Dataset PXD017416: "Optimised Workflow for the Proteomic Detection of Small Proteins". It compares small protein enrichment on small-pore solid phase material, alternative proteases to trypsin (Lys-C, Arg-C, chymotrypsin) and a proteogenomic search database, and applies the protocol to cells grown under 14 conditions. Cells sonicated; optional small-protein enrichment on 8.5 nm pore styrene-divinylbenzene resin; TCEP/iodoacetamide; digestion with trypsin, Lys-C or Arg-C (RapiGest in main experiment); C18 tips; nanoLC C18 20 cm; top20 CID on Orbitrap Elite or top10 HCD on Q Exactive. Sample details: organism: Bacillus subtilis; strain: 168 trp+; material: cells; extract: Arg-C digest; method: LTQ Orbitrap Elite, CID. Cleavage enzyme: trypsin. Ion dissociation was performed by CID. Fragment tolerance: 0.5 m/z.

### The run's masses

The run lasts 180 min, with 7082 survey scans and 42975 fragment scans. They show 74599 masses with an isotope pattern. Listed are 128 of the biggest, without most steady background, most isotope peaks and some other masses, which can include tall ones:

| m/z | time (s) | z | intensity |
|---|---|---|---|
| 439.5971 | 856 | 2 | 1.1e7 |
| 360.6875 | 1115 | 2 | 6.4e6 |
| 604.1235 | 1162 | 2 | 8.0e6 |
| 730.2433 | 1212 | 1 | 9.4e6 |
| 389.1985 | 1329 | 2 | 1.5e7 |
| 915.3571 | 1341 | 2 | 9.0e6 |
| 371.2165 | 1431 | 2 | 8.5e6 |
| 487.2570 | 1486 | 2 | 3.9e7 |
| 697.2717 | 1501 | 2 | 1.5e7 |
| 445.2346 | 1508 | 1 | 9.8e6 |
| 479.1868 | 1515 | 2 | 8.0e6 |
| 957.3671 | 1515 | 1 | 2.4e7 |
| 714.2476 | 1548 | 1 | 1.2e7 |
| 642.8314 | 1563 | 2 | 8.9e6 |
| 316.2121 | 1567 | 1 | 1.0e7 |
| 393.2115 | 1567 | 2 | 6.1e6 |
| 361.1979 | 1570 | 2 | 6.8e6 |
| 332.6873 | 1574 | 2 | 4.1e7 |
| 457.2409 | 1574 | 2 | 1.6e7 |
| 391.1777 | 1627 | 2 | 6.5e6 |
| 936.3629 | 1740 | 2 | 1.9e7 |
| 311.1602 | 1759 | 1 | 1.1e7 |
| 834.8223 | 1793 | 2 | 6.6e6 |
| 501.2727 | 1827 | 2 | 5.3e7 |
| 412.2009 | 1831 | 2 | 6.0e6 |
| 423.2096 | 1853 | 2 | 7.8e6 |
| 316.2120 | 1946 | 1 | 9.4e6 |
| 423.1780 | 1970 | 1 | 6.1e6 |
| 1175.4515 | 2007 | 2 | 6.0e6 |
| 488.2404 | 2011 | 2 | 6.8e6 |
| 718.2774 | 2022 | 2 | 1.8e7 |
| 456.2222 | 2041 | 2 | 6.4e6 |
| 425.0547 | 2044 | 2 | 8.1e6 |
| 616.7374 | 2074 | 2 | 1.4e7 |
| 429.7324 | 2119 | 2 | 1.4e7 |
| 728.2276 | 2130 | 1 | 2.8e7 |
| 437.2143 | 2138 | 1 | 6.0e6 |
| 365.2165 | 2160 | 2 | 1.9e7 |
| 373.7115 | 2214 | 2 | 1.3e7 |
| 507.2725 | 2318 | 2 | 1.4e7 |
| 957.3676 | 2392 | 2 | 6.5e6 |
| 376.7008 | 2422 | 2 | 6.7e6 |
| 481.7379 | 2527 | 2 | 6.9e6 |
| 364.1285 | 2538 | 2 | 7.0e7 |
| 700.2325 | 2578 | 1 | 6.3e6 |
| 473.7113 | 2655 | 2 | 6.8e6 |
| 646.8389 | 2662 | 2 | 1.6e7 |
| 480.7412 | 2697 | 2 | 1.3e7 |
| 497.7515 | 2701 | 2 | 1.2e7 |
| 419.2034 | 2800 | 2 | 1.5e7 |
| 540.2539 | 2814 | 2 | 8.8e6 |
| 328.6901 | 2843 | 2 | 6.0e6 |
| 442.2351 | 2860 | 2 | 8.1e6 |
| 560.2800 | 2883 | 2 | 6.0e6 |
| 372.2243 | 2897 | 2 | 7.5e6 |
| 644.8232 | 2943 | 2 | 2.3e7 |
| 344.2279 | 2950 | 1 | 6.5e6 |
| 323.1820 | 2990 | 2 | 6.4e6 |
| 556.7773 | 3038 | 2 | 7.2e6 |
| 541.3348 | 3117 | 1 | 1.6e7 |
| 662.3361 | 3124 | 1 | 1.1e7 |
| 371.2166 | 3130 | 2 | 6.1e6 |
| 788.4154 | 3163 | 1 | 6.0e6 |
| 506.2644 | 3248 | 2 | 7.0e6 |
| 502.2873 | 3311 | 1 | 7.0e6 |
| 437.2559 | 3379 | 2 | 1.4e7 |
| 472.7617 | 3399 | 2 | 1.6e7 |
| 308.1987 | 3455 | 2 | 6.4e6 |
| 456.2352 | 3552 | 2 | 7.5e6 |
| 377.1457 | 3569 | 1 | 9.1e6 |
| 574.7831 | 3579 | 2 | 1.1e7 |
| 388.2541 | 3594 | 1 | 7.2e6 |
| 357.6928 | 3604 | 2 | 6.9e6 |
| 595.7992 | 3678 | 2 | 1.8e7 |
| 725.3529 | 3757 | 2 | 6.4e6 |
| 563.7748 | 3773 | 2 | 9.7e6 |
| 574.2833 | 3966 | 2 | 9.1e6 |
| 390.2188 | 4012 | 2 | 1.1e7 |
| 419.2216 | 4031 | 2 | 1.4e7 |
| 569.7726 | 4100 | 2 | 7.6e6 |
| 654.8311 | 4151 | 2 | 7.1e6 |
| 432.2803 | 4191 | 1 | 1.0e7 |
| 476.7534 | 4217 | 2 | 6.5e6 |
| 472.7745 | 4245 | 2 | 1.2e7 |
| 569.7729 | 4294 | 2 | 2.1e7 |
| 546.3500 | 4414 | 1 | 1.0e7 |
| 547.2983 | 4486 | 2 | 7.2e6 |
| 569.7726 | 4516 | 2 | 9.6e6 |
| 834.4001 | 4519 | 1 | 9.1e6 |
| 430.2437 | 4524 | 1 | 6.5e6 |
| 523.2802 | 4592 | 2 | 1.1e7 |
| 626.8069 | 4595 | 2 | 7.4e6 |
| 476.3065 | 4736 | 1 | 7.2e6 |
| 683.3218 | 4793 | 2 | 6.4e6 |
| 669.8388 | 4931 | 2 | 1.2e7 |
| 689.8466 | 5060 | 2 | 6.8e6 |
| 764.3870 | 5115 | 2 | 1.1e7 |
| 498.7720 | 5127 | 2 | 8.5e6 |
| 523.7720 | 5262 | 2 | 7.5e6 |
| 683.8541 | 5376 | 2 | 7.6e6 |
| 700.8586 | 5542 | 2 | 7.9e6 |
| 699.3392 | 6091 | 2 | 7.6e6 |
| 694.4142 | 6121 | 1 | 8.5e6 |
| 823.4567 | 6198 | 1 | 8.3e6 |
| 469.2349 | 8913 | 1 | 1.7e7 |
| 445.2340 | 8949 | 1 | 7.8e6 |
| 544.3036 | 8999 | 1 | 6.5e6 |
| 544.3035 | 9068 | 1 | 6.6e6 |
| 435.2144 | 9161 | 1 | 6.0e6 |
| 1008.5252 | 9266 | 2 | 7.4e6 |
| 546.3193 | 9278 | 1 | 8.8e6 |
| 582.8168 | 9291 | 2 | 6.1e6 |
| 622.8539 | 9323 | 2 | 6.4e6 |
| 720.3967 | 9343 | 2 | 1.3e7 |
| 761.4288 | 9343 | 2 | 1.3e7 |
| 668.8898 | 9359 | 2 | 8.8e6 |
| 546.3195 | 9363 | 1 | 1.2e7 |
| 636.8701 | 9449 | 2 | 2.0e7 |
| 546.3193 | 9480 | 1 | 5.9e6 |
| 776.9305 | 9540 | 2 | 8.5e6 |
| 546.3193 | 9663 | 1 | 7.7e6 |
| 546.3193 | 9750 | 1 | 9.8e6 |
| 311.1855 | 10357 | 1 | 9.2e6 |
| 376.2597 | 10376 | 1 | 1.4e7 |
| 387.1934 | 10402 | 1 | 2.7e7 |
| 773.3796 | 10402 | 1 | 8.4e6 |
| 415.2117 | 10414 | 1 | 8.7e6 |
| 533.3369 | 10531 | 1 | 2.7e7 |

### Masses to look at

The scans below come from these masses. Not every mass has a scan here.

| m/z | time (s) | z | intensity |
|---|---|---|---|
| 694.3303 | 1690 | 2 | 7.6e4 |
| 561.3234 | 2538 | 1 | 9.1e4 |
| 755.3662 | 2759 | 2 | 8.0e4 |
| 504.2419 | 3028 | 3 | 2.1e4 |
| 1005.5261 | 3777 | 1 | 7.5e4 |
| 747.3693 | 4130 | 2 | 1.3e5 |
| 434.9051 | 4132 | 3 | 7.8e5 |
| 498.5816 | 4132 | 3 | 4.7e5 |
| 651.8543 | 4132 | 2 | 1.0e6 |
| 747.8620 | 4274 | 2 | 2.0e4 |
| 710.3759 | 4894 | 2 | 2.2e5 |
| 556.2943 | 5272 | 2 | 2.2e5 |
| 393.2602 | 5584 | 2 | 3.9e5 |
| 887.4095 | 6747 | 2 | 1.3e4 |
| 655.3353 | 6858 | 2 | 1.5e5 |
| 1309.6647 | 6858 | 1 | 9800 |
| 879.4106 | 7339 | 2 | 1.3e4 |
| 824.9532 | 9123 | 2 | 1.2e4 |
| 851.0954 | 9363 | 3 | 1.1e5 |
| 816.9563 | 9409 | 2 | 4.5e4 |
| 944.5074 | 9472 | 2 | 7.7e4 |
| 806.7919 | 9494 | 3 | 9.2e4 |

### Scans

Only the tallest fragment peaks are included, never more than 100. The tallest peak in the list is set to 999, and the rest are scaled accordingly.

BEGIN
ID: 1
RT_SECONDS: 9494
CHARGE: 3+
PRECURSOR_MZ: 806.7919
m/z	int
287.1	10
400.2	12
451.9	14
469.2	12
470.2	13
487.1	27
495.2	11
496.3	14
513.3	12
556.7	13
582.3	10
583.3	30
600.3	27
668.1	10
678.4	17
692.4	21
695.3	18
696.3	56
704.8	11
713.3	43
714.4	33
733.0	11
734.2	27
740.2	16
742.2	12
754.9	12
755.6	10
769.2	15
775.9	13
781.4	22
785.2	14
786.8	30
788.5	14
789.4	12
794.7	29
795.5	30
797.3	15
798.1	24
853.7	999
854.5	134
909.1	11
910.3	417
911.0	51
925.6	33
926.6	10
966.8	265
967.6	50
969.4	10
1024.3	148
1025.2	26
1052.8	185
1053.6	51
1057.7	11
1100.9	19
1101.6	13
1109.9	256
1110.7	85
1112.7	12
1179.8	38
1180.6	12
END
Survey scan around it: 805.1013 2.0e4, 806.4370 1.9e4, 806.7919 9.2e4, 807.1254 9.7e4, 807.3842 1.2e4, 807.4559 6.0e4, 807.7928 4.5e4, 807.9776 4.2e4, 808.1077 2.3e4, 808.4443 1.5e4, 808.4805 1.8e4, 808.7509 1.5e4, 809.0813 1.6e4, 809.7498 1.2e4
Suggested sequence: AENGDLIPVTVIEAAPNVVLQKK 0.90
Assigned peaks: [(925.6, "y(8)"), (853.7, "y(16)++"), (910.3, "y(17)++"), (966.8, "y(18)++"), (1024.3, "y(19)++"), (1052.8, "y(20)++"), (1109.9, "y(21)++"), (487.1, "b(5)"), (600.3, "b(6)"), (713.3, "b(7)"), (926.6, "y(8) iso1")]

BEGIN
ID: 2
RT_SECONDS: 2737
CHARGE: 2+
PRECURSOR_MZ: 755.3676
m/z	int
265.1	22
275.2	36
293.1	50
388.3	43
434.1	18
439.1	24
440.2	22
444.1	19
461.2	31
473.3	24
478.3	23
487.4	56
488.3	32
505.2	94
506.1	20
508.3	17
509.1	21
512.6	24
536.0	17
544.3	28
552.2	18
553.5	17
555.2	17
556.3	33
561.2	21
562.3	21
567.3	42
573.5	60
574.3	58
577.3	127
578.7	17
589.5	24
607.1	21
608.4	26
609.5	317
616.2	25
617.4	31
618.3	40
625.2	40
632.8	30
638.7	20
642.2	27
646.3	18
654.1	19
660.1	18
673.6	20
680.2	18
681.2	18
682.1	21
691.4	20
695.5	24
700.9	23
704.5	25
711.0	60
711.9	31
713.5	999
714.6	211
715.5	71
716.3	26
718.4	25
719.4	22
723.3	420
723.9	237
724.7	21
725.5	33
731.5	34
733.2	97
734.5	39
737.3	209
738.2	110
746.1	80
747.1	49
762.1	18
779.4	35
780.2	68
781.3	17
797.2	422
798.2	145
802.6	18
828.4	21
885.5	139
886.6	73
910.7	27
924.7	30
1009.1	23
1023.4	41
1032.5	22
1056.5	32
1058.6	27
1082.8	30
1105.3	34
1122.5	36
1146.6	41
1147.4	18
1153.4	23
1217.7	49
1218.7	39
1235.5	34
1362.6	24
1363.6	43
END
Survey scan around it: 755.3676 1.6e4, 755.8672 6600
Suggested sequence: YEANM(ox)GDPEVLKK 0.99
Assigned peaks: [(388.3, "y(3)"), (487.4, "y(4)"), (713.5, "y(6)"), (885.5, "y(8)"), (1032.5, "y(9)"), (1146.6, "y(10)"), (1217.7, "y(11)"), (609.5, "y(11)++"), (293.1, "b(2)"), (478.3, "b(4)"), (625.2, "b(5)"), (797.2, "b(7)"), (1023.4, "b(9)"), (1122.5, "b(10)"), (1235.5, "b(11)"), (1363.6, "b(12)"), (695.5, "y(6)-H2O"), (461.2, "b(4)-NH3"), (608.4, "b(5)-NH3"), (780.2, "b(7)-NH3"), (265.1, "a(2)"), (746.1, "precursor-H2O++"), (714.6, "y(6) iso1"), (781.3, "b(7)-NH3 iso1"), (798.2, "b(7) iso1"), (886.6, "y(8) iso1"), (1147.4, "y(10) iso1")]

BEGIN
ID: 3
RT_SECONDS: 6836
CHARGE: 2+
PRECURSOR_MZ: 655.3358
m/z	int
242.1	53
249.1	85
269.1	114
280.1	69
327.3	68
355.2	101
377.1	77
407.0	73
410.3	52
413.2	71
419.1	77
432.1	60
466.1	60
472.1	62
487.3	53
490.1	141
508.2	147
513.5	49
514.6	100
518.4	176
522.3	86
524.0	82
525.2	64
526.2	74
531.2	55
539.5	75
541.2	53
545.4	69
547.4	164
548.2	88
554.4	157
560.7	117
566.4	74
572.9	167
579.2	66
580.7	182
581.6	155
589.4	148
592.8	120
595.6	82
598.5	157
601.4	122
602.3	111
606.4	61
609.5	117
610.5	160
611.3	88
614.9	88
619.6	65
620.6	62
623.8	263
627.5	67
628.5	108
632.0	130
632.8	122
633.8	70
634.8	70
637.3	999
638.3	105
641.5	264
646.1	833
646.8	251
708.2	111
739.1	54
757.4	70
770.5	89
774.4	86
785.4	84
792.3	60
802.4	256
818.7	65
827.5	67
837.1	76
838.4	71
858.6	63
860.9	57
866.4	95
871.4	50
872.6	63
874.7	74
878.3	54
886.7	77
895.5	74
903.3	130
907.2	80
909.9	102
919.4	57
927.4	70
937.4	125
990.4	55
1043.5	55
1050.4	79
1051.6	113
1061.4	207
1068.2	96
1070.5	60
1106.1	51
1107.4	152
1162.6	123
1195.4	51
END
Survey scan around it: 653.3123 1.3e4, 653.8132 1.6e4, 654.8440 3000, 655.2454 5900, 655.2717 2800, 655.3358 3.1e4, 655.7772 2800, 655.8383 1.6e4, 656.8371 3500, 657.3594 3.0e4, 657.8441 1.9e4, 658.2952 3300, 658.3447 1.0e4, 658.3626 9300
Suggested sequence: ALGLYGNITSATE 0.99
Assigned peaks: [(249.1, "y(2)"), (407.0, "y(4)"), (508.2, "y(5)"), (792.3, "y(8)"), (242.1, "b(3)"), (355.2, "b(4)"), (518.4, "b(5)"), (802.4, "b(8)"), (903.3, "b(9)"), (990.4, "b(10)"), (1061.4, "b(11)"), (1162.6, "b(12)"), (937.4, "y(9)-H2O"), (785.4, "b(8)-NH3"), (1043.5, "b(11)-H2O"), (327.3, "a(4)"), (774.4, "y(8)-H2O or a(8)"), (646.1, "precursor-H2O++")]

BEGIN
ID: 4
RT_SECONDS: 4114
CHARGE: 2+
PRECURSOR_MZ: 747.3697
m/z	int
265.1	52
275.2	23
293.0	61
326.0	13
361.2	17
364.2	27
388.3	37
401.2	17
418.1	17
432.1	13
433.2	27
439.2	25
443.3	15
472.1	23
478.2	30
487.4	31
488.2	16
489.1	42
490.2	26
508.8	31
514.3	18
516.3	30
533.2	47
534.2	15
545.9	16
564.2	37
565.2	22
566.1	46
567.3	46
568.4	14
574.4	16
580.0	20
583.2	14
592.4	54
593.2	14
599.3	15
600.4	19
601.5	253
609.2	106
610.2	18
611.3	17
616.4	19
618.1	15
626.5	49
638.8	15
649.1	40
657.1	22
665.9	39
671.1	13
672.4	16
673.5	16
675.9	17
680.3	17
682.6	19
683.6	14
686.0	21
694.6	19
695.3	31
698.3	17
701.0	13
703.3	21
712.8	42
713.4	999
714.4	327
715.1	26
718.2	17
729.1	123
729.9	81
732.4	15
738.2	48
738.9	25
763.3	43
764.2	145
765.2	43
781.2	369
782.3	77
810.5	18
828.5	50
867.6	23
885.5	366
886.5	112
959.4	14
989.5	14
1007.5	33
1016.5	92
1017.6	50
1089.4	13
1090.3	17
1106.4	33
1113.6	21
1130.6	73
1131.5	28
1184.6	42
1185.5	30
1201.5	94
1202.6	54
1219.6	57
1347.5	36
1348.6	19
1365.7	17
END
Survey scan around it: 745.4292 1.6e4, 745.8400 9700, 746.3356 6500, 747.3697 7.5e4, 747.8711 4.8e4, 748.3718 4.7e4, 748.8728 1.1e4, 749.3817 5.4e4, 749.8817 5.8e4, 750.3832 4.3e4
Compared with scan 2, this peptide measures about 16.00 Da lighter. Shared peaks include scan 2's b(2), b(4), y(3), y(4), y(6) and y(8). Shifted by that mass: scan 2's b(5) to 609.2, b(7) to 781.2, b(10) to 1106.4, b(11) to 1219.6, b(12) to 1347.5.
Suggested sequence: YEANMGDPEVLKK 0.99
Assigned peaks: [(388.3, "y(3)"), (487.4, "y(4)"), (713.4, "y(6)"), (828.5, "y(7)"), (885.5, "y(8)"), (1016.5, "y(9)"), (508.8, "y(9)++"), (1130.6, "y(10)"), (601.5, "y(11)++"), (293.0, "b(2)"), (364.2, "b(3)"), (478.2, "b(4)"), (609.2, "b(5)"), (781.2, "b(7)"), (1106.4, "b(10)"), (1219.6, "b(11)"), (1347.5, "b(12)"), (695.3, "y(6)-H2O"), (1113.6, "y(10)-NH3"), (1184.6, "y(11)-NH3"), (649.1, "b(6)-NH3"), (763.3, "b(7)-H2O"), (764.2, "b(7)-NH3"), (265.1, "a(2)"), (1201.5, "y(11) or b(11)-H2O"), (610.2, "b(5) iso1"), (714.4, "y(6) iso1"), (765.2, "b(7)-NH3 iso1"), (782.3, "b(7) iso1"), (886.5, "y(8) iso1"), (1017.6, "y(9) iso1"), (1131.5, "y(10) iso1"), (1185.5, "y(11)-NH3 iso1"), (1348.6, "b(12) iso1")]

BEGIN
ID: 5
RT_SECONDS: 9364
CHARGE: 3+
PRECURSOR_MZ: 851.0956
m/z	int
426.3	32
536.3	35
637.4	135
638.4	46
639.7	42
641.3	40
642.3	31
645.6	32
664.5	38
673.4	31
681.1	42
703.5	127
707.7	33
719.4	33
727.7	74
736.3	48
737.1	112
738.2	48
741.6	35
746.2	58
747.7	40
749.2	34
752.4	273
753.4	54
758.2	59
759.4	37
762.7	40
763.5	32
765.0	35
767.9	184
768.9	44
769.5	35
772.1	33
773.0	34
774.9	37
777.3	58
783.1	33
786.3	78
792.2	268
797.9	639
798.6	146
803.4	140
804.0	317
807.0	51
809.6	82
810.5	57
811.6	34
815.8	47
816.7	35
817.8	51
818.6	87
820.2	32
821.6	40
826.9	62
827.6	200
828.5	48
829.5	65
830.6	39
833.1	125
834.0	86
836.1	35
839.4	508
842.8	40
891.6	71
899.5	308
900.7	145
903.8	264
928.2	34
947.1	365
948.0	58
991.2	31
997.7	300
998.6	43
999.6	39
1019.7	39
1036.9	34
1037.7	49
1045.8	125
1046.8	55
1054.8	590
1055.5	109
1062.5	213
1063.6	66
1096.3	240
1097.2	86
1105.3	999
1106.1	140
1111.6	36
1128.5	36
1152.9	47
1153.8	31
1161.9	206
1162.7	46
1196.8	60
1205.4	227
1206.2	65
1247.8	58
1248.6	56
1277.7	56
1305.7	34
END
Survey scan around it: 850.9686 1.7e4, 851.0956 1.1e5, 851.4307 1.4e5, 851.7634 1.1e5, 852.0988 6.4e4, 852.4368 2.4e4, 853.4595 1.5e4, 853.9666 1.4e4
Suggested sequence: AASLTNTSVTAEKSQYFN(deam)TFTLR 0.98
Assigned peaks: [(536.3, "y(4)"), (637.4, "y(5)"), (752.4, "y(6)"), (899.5, "y(7)"), (1062.5, "y(8)"), (1277.7, "y(10)"), (767.9, "y(12)++"), (803.4, "y(13)++"), (903.8, "y(15)++"), (947.1, "y(16)++"), (997.7, "y(17)++"), (1054.8, "y(18)++"), (1105.3, "y(19)++"), (1161.9, "y(20)++"), (1205.4, "y(21)++"), (1096.3, "y(19)-H2O++"), (703.5, "y(11)++ or y(18)+++"), (638.4, "y(5) iso1"), (753.4, "y(6) iso1"), (1063.6, "y(8) iso1")]

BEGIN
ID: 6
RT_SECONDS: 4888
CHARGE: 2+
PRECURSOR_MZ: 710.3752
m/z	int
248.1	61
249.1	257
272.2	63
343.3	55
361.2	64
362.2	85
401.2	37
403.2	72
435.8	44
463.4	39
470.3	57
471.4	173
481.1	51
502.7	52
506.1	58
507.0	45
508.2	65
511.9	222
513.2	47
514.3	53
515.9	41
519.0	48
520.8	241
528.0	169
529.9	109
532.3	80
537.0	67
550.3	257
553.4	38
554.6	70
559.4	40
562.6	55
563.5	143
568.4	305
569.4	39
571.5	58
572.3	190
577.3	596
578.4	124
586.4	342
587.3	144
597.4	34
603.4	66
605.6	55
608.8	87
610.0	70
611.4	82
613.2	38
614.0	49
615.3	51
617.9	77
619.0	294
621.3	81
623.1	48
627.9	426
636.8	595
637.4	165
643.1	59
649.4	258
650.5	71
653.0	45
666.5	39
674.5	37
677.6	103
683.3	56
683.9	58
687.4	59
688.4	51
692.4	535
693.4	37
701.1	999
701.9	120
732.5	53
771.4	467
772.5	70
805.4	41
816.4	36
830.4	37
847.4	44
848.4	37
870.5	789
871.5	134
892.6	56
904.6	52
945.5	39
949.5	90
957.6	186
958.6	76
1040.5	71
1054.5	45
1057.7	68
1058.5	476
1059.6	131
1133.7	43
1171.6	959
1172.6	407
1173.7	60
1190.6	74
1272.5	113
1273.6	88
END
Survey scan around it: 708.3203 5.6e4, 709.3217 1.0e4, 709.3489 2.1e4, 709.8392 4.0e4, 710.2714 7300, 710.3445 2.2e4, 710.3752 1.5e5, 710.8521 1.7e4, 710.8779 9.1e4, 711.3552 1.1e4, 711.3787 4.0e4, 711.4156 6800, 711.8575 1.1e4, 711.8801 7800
Suggested sequence: GGRTVGSGVVSTITE 0.99
Assigned peaks: [(249.1, "y(2)"), (362.2, "y(3)"), (463.4, "y(4)"), (550.3, "y(5)"), (649.4, "y(6)"), (805.4, "y(8)"), (892.6, "y(9)"), (949.5, "y(10)"), (471.4, "b(5)"), (615.3, "b(7)"), (771.4, "b(9)"), (870.5, "b(10)"), (957.6, "b(11)"), (1058.5, "b(12)"), (529.9, "b(12)++"), (1171.6, "b(13)"), (586.4, "b(13)++"), (1272.5, "b(14)"), (636.8, "b(14)++"), (532.3, "y(5)-H2O"), (597.4, "b(7)-H2O"), (1040.5, "b(12)-H2O"), (701.1, "precursor-H2O++"), (650.5, "y(6) iso1"), (772.5, "b(9) iso1"), (871.5, "b(10) iso1"), (958.6, "b(11) iso1"), (1059.6, "b(12) iso1"), (1172.6, "b(13) iso1"), (1273.6, "b(14) iso1")]

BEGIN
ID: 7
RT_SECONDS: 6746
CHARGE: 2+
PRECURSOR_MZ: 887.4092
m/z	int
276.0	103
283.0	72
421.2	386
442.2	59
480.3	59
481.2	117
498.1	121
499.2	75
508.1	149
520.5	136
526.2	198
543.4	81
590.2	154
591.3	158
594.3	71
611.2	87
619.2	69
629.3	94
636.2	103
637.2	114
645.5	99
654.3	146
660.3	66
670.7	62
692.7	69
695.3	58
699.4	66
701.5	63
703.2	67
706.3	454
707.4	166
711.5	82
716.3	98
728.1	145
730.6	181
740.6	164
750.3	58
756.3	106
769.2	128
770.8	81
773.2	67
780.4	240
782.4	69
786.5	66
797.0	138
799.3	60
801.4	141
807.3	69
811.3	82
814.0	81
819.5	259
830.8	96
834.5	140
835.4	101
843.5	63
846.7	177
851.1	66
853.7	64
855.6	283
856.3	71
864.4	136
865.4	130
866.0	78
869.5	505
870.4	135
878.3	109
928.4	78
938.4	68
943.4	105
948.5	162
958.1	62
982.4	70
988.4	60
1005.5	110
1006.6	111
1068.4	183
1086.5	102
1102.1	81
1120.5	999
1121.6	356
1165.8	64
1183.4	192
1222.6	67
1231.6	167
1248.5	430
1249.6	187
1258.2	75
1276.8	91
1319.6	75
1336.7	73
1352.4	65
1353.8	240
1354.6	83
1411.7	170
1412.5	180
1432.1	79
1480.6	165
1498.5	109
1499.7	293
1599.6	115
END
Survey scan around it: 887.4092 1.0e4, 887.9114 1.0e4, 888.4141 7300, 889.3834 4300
Suggested sequence: M(ox)QSYQN(deam)GEIDAVFVR 0.99
Assigned peaks: [(421.2, "y(3)"), (591.3, "y(5)"), (706.3, "y(6)"), (819.5, "y(7)"), (948.5, "y(8)"), (1005.5, "y(9)"), (1120.5, "y(10)"), (1248.5, "y(11)"), (1411.7, "y(12)"), (814.0, "y(14)++"), (276.0, "b(2)"), (526.2, "b(4)"), (654.3, "b(5)"), (769.2, "b(6)"), (1068.4, "b(9)"), (1183.4, "b(10)"), (1599.6, "b(14)"), (508.1, "b(4)-H2O"), (636.2, "b(5)-H2O"), (637.2, "b(5)-NH3"), (938.4, "b(8)-NH3"), (498.1, "a(4)"), (878.3, "precursor-H2O++"), (707.4, "y(6) iso1"), (1121.6, "y(10) iso1"), (1249.6, "y(11) iso1"), (1412.5, "y(12) iso1")]

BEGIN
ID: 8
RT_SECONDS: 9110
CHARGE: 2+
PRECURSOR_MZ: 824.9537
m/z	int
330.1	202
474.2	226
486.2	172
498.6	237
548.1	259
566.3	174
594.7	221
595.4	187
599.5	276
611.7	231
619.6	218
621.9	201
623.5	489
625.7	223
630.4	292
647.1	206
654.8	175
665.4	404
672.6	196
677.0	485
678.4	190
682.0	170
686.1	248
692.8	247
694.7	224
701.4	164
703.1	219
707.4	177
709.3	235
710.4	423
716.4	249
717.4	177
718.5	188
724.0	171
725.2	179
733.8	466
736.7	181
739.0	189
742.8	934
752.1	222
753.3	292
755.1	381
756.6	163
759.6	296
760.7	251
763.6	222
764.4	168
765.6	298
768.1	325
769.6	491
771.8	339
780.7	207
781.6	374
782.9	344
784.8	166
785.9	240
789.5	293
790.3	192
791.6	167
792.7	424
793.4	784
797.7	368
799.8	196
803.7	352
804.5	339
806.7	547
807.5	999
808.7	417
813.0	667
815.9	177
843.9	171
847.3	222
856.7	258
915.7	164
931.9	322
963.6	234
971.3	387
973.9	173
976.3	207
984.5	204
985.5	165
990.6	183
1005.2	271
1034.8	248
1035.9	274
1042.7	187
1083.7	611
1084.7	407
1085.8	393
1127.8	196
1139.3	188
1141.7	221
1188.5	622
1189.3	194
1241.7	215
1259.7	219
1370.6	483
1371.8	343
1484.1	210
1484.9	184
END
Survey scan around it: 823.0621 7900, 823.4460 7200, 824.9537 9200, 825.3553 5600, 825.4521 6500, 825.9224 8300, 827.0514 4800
Suggested sequence: YILAPKGIQVGTEIM(ox) 0.99
Assigned peaks: [(566.3, "y(5)"), (665.4, "y(6)"), (793.4, "y(7)"), (963.6, "y(9)"), (1188.5, "y(11)"), (1259.7, "y(12)"), (630.4, "y(12)++"), (856.7, "b(8)"), (984.5, "b(9)"), (1083.7, "b(10)"), (1241.7, "b(12) or y(12)-H2O"), (815.9, "precursor-H2O++"), (1084.7, "b(10) iso1"), (1189.3, "y(11) iso1")]

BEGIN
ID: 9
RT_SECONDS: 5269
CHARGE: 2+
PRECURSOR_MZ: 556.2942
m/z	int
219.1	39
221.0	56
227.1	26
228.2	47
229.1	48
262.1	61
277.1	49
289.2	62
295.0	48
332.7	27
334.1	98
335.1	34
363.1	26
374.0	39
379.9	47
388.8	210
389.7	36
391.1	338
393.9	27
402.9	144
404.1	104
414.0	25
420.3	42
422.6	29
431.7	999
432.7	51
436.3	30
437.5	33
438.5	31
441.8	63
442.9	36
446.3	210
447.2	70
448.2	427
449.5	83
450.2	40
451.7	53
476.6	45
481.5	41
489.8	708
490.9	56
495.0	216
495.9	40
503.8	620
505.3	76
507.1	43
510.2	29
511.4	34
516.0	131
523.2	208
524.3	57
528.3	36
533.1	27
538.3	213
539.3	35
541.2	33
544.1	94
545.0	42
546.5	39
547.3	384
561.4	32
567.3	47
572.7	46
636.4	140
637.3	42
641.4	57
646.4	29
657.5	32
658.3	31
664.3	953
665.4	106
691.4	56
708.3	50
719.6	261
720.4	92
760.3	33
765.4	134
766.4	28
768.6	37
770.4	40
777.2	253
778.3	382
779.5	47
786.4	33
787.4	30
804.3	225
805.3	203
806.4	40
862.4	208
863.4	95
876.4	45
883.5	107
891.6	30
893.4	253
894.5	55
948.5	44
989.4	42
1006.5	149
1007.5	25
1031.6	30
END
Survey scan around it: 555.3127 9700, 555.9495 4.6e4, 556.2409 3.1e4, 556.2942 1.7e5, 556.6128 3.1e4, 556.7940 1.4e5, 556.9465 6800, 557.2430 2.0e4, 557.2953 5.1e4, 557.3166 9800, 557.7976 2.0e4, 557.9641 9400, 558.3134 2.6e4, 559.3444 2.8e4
Suggested sequence: YGLNPYGKLS 0.99
Assigned peaks: [(219.1, "y(2)"), (567.3, "y(5)"), (664.3, "y(6)"), (778.3, "y(7)"), (446.3, "y(8)++"), (948.5, "y(9)"), (221.0, "b(2)"), (334.1, "b(3)"), (448.2, "b(4)"), (708.3, "b(6)"), (765.4, "b(7)"), (893.4, "b(8)"), (1006.5, "b(9)"), (503.8, "b(9)++"), (646.4, "y(6)-H2O"), (760.3, "y(7)-H2O"), (876.4, "b(8)-NH3"), (420.3, "a(4)"), (547.3, "precursor-H2O++"), (665.4, "y(6) iso1"), (766.4, "b(7) iso1"), (894.5, "b(8) iso1"), (1007.5, "b(9) iso1")]

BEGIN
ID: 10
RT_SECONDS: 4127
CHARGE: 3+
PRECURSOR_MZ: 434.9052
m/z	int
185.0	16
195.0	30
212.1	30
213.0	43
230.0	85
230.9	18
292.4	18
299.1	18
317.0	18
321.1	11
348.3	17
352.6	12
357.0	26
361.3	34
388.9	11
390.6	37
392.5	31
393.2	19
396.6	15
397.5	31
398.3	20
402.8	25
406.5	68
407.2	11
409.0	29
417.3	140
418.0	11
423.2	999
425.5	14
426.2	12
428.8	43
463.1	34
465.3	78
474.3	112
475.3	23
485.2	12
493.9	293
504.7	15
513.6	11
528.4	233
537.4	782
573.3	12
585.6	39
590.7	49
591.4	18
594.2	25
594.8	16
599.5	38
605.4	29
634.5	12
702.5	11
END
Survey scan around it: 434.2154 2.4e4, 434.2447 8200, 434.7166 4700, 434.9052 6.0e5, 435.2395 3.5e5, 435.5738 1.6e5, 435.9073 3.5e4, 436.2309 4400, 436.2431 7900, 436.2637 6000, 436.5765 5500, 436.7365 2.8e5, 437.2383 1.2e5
Suggested sequence: DNSGAREVLTIK 0.99
Assigned peaks: [(361.3, "y(3)"), (474.3, "y(4)"), (465.3, "y(8)++"), (493.9, "y(9)++"), (537.4, "y(10)++"), (594.2, "y(11)++"), (230.0, "b(2)"), (528.4, "y(10)-H2O++"), (212.1, "b(2)-H2O"), (213.0, "b(2)-NH3"), (417.3, "a(5)"), (475.3, "y(4) iso1")]

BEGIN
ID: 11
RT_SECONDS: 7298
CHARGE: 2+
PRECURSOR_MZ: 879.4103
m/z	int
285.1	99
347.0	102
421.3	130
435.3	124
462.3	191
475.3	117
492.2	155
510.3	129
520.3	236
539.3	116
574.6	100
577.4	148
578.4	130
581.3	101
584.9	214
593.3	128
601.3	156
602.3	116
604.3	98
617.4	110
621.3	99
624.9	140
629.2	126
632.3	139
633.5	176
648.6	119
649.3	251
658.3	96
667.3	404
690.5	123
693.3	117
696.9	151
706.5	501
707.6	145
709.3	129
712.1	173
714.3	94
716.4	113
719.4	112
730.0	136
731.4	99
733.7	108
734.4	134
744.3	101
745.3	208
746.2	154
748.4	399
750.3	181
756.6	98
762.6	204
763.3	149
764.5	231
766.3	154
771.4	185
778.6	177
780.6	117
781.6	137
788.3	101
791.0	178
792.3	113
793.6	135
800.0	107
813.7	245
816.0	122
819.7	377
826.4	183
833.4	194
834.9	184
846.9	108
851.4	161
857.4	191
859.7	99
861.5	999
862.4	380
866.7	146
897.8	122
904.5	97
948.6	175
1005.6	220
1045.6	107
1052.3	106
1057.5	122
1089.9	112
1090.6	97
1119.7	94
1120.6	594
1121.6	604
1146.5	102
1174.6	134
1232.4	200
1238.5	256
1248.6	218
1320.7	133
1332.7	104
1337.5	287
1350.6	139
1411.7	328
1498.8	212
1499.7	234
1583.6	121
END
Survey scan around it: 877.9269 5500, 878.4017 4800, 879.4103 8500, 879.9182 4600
Against scan 7, the neutral mass is about 16.00 Da lighter. Shared peaks include scan 7's y(3), y(7), y(8), y(9), y(10), y(11) and y(12). Moved by the same mass: that scan's b(4) to 510.3.
Suggested sequence: MQSYQN(deam)GEIDAVFVR 0.98
Assigned peaks: [(421.3, "y(3)"), (520.3, "y(4)"), (819.7, "y(7)"), (948.6, "y(8)"), (1005.6, "y(9)"), (1120.6, "y(10)"), (1248.6, "y(11)"), (624.9, "y(11)++"), (1411.7, "y(12)"), (1498.8, "y(13)"), (510.3, "b(4)"), (1238.5, "b(11)"), (1337.5, "b(12)"), (492.2, "b(4)-H2O"), (621.3, "b(5)-NH3"), (792.3, "b(7)-H2O"), (706.5, "y(6) or y(12)++"), (1499.7, "y(13) iso1")]

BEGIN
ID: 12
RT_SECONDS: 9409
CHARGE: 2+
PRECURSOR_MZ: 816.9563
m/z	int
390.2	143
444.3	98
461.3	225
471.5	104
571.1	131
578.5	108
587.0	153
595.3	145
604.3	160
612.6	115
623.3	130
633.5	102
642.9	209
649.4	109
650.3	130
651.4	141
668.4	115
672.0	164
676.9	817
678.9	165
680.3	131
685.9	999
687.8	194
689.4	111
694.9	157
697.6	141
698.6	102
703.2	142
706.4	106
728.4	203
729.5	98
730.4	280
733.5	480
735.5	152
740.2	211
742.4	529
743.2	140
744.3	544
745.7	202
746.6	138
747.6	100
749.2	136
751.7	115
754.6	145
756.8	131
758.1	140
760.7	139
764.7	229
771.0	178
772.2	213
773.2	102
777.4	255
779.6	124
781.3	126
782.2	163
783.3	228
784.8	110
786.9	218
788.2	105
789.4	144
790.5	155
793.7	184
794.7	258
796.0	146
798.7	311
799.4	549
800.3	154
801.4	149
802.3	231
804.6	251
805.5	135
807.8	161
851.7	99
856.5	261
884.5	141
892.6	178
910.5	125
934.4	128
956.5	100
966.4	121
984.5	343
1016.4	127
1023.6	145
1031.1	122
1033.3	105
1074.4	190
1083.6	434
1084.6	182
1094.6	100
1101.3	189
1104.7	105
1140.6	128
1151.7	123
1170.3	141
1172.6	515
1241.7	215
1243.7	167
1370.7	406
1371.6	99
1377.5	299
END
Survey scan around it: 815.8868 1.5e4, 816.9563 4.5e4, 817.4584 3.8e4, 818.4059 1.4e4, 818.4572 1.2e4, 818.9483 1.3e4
Compared with scan 8, the neutral mass is about 15.99 Da lighter. Recurring here: that scan's b(8), b(9) and b(10). Moved by the same mass: scan 8's y(6) to 649.4, y(7) to 777.4, y(11) to 1172.6, y(12) to 1243.7.
Suggested sequence: YILAPKGIQVGTEIM 0.99
Assigned peaks: [(649.4, "y(6)"), (777.4, "y(7)"), (1172.6, "y(11)"), (587.0, "y(11)++"), (1243.7, "y(12)"), (678.9, "y(13)++"), (390.2, "b(3)"), (461.3, "b(4)"), (856.5, "b(8)"), (984.5, "b(9)"), (1083.6, "b(10)"), (1140.6, "b(11)"), (1241.7, "b(12)"), (1370.7, "b(13)"), (685.9, "b(13)++"), (742.4, "b(14)++"), (668.4, "b(6)-H2O"), (807.8, "precursor-H2O++"), (1084.6, "b(10) iso1"), (1371.6, "b(13) iso1")]

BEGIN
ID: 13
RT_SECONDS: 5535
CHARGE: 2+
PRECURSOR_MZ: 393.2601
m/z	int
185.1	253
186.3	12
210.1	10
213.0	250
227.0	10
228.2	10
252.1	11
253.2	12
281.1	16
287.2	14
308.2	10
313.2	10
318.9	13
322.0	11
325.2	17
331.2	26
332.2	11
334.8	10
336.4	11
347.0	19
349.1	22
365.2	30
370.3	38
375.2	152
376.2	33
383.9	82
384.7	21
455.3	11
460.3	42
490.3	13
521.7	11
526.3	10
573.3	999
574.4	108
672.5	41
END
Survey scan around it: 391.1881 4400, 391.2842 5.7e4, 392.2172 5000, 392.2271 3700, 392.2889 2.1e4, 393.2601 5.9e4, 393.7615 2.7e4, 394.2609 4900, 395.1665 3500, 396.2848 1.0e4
Suggested sequence: LVIEALK 0.99
Assigned peaks: [(331.2, "y(3)"), (460.3, "y(4)"), (573.3, "y(5)"), (672.5, "y(6)"), (213.0, "b(2)"), (185.1, "a(2)"), (574.4, "y(5) iso1")]

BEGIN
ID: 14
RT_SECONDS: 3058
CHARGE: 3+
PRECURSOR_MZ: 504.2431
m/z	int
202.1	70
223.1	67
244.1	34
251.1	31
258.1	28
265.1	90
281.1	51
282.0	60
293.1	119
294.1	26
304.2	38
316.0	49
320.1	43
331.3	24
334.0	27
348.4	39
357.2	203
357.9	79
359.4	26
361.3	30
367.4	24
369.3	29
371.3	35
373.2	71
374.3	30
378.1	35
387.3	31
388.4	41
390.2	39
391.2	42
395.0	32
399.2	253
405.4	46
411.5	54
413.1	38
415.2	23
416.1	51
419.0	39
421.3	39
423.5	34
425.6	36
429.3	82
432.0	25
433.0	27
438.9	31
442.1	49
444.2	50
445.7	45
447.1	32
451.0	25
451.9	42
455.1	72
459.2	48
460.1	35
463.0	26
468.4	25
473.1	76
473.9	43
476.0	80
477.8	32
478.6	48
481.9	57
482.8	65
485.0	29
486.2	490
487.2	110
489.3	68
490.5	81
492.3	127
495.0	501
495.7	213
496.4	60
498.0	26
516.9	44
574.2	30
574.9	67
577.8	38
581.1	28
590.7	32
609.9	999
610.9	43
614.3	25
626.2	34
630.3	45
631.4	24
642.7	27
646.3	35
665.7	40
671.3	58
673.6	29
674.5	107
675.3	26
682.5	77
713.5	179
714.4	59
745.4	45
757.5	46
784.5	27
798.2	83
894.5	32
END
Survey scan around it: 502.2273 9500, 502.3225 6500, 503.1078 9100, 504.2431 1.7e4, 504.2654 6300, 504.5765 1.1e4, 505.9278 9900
Compared with scan 2, the neutral mass is about 0.99 Da heavier. Recurring here: that scan's b(2), y(6) and y(11)++.
Suggested sequence: YEAN(deam)M(ox)GDPEVLKK 0.90
Assigned peaks: [(713.5, "y(6)"), (357.2, "y(6)++"), (609.9, "y(11)++"), (674.5, "y(12)++"), (293.1, "b(2)"), (626.2, "b(5)"), (798.2, "b(7)"), (265.1, "a(2)"), (714.4, "y(6) iso1")]

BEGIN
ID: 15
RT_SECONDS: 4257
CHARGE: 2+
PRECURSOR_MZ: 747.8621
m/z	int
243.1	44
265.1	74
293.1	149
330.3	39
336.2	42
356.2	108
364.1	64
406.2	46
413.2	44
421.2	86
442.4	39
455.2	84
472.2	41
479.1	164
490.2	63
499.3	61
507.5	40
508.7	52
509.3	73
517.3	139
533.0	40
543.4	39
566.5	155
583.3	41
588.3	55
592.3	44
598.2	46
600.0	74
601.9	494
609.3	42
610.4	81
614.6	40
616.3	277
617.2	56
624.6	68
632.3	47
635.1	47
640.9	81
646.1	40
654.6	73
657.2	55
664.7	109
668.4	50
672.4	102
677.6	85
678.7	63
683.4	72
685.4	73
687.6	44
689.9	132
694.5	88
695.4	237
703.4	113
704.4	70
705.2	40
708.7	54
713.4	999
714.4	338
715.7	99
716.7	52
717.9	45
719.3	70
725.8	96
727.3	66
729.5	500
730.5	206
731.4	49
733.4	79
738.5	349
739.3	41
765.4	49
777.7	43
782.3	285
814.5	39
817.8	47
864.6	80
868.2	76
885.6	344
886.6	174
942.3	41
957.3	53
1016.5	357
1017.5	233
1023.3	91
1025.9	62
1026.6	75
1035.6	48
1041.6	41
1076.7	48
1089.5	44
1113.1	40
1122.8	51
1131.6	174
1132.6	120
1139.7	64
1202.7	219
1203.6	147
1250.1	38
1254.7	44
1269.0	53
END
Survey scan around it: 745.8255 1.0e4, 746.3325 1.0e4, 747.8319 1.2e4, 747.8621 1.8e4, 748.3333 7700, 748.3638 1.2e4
Against scan 4, this peptide measures about 0.98 Da heavier. The peaks in common include that scan's b(2), b(3), y(6), y(8), y(9) and y(11)++.
Suggested sequence: YEAN(deam)MGDPEVLKK 0.98
Assigned peaks: [(616.3, "y(5)"), (713.4, "y(6)"), (885.6, "y(8)"), (1016.5, "y(9)"), (1131.6, "y(10)"), (566.5, "y(10)++"), (1202.7, "y(11)"), (601.9, "y(11)++"), (293.1, "b(2)"), (364.1, "b(3)"), (479.1, "b(4)"), (610.4, "b(5)"), (782.3, "b(7)"), (695.4, "y(6)-H2O"), (1089.5, "b(10)-H2O"), (265.1, "a(2)"), (336.2, "a(3)"), (738.5, "precursor-H2O++"), (617.2, "y(5) iso1"), (714.4, "y(6) iso1"), (886.6, "y(8) iso1"), (1017.5, "y(9) iso1"), (1132.6, "y(10) iso1"), (1203.6, "y(11) iso1")]

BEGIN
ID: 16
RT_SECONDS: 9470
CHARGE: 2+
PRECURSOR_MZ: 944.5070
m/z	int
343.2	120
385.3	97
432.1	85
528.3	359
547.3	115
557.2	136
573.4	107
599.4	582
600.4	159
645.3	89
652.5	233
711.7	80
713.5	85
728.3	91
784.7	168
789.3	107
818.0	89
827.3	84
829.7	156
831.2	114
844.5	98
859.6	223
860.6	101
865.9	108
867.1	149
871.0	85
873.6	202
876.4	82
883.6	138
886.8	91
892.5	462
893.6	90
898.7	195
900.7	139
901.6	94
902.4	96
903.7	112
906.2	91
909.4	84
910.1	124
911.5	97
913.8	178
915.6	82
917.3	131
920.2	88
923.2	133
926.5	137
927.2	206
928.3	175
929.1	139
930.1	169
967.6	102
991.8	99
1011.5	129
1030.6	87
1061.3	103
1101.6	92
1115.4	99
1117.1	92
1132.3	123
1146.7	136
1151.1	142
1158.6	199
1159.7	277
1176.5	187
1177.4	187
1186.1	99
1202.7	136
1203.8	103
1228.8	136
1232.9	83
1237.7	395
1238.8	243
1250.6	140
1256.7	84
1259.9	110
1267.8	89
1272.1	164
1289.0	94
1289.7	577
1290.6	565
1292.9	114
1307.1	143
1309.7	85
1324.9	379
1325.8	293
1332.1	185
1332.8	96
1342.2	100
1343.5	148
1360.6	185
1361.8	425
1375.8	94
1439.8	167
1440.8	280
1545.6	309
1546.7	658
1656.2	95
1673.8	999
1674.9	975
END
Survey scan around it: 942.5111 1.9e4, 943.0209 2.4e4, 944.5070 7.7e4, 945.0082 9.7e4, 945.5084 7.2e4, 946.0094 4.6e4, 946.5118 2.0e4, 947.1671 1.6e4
Suggested sequence: AIDSAVEELTFIAGQKPV 0.99
Assigned peaks: [(343.2, "y(3)"), (528.3, "y(5)"), (599.4, "y(6)"), (859.6, "y(8)"), (1202.7, "y(11)"), (557.2, "b(6)"), (1176.5, "b(11)"), (1289.7, "b(12)"), (1360.6, "b(13)"), (1545.6, "b(15)"), (1673.8, "b(16)"), (1011.5, "b(10)-H2O"), (1158.6, "b(11)-H2O"), (600.4, "y(6) iso1"), (860.6, "y(8) iso1"), (1203.8, "y(11) iso1"), (1290.6, "b(12) iso1"), (1674.9, "b(16) iso1")]

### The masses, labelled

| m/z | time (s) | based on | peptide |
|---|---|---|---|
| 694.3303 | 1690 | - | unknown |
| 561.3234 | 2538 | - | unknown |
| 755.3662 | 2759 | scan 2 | YEANM(ox)GDPEVLKK |
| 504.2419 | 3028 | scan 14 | YEAN(deam)M(ox)GDPEVLKK |
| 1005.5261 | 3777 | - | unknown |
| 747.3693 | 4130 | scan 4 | YEANMGDPEVLKK |
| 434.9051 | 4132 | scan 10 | DNSGAREVLTIK |
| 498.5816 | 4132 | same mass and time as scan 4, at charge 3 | YEANMGDPEVLKK |
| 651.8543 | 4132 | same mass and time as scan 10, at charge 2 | DNSGAREVLTIK |
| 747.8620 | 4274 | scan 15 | YEAN(deam)MGDPEVLKK |
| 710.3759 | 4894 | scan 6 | GGRTVGSGVVSTITE |
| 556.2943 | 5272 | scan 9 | YGLNPYGKLS |
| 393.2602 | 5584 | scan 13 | LVIEALK |
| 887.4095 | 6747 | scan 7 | M(ox)QSYQN(deam)GEIDAVFVR |
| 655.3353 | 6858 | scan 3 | ALGLYGNITSATE |
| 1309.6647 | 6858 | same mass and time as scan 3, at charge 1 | ALGLYGNITSATE |
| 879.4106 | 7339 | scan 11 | MQSYQN(deam)GEIDAVFVR |
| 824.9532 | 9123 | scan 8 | YILAPKGIQVGTEIM(ox) |
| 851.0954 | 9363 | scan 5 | AASLTNTSVTAEKSQYFN(deam)TFTLR |
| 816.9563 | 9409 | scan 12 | YILAPKGIQVGTEIM |
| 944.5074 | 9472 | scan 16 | AIDSAVEELTFIAGQKPV |
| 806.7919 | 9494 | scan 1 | AENGDLIPVTVIEAAPNVVLQKK |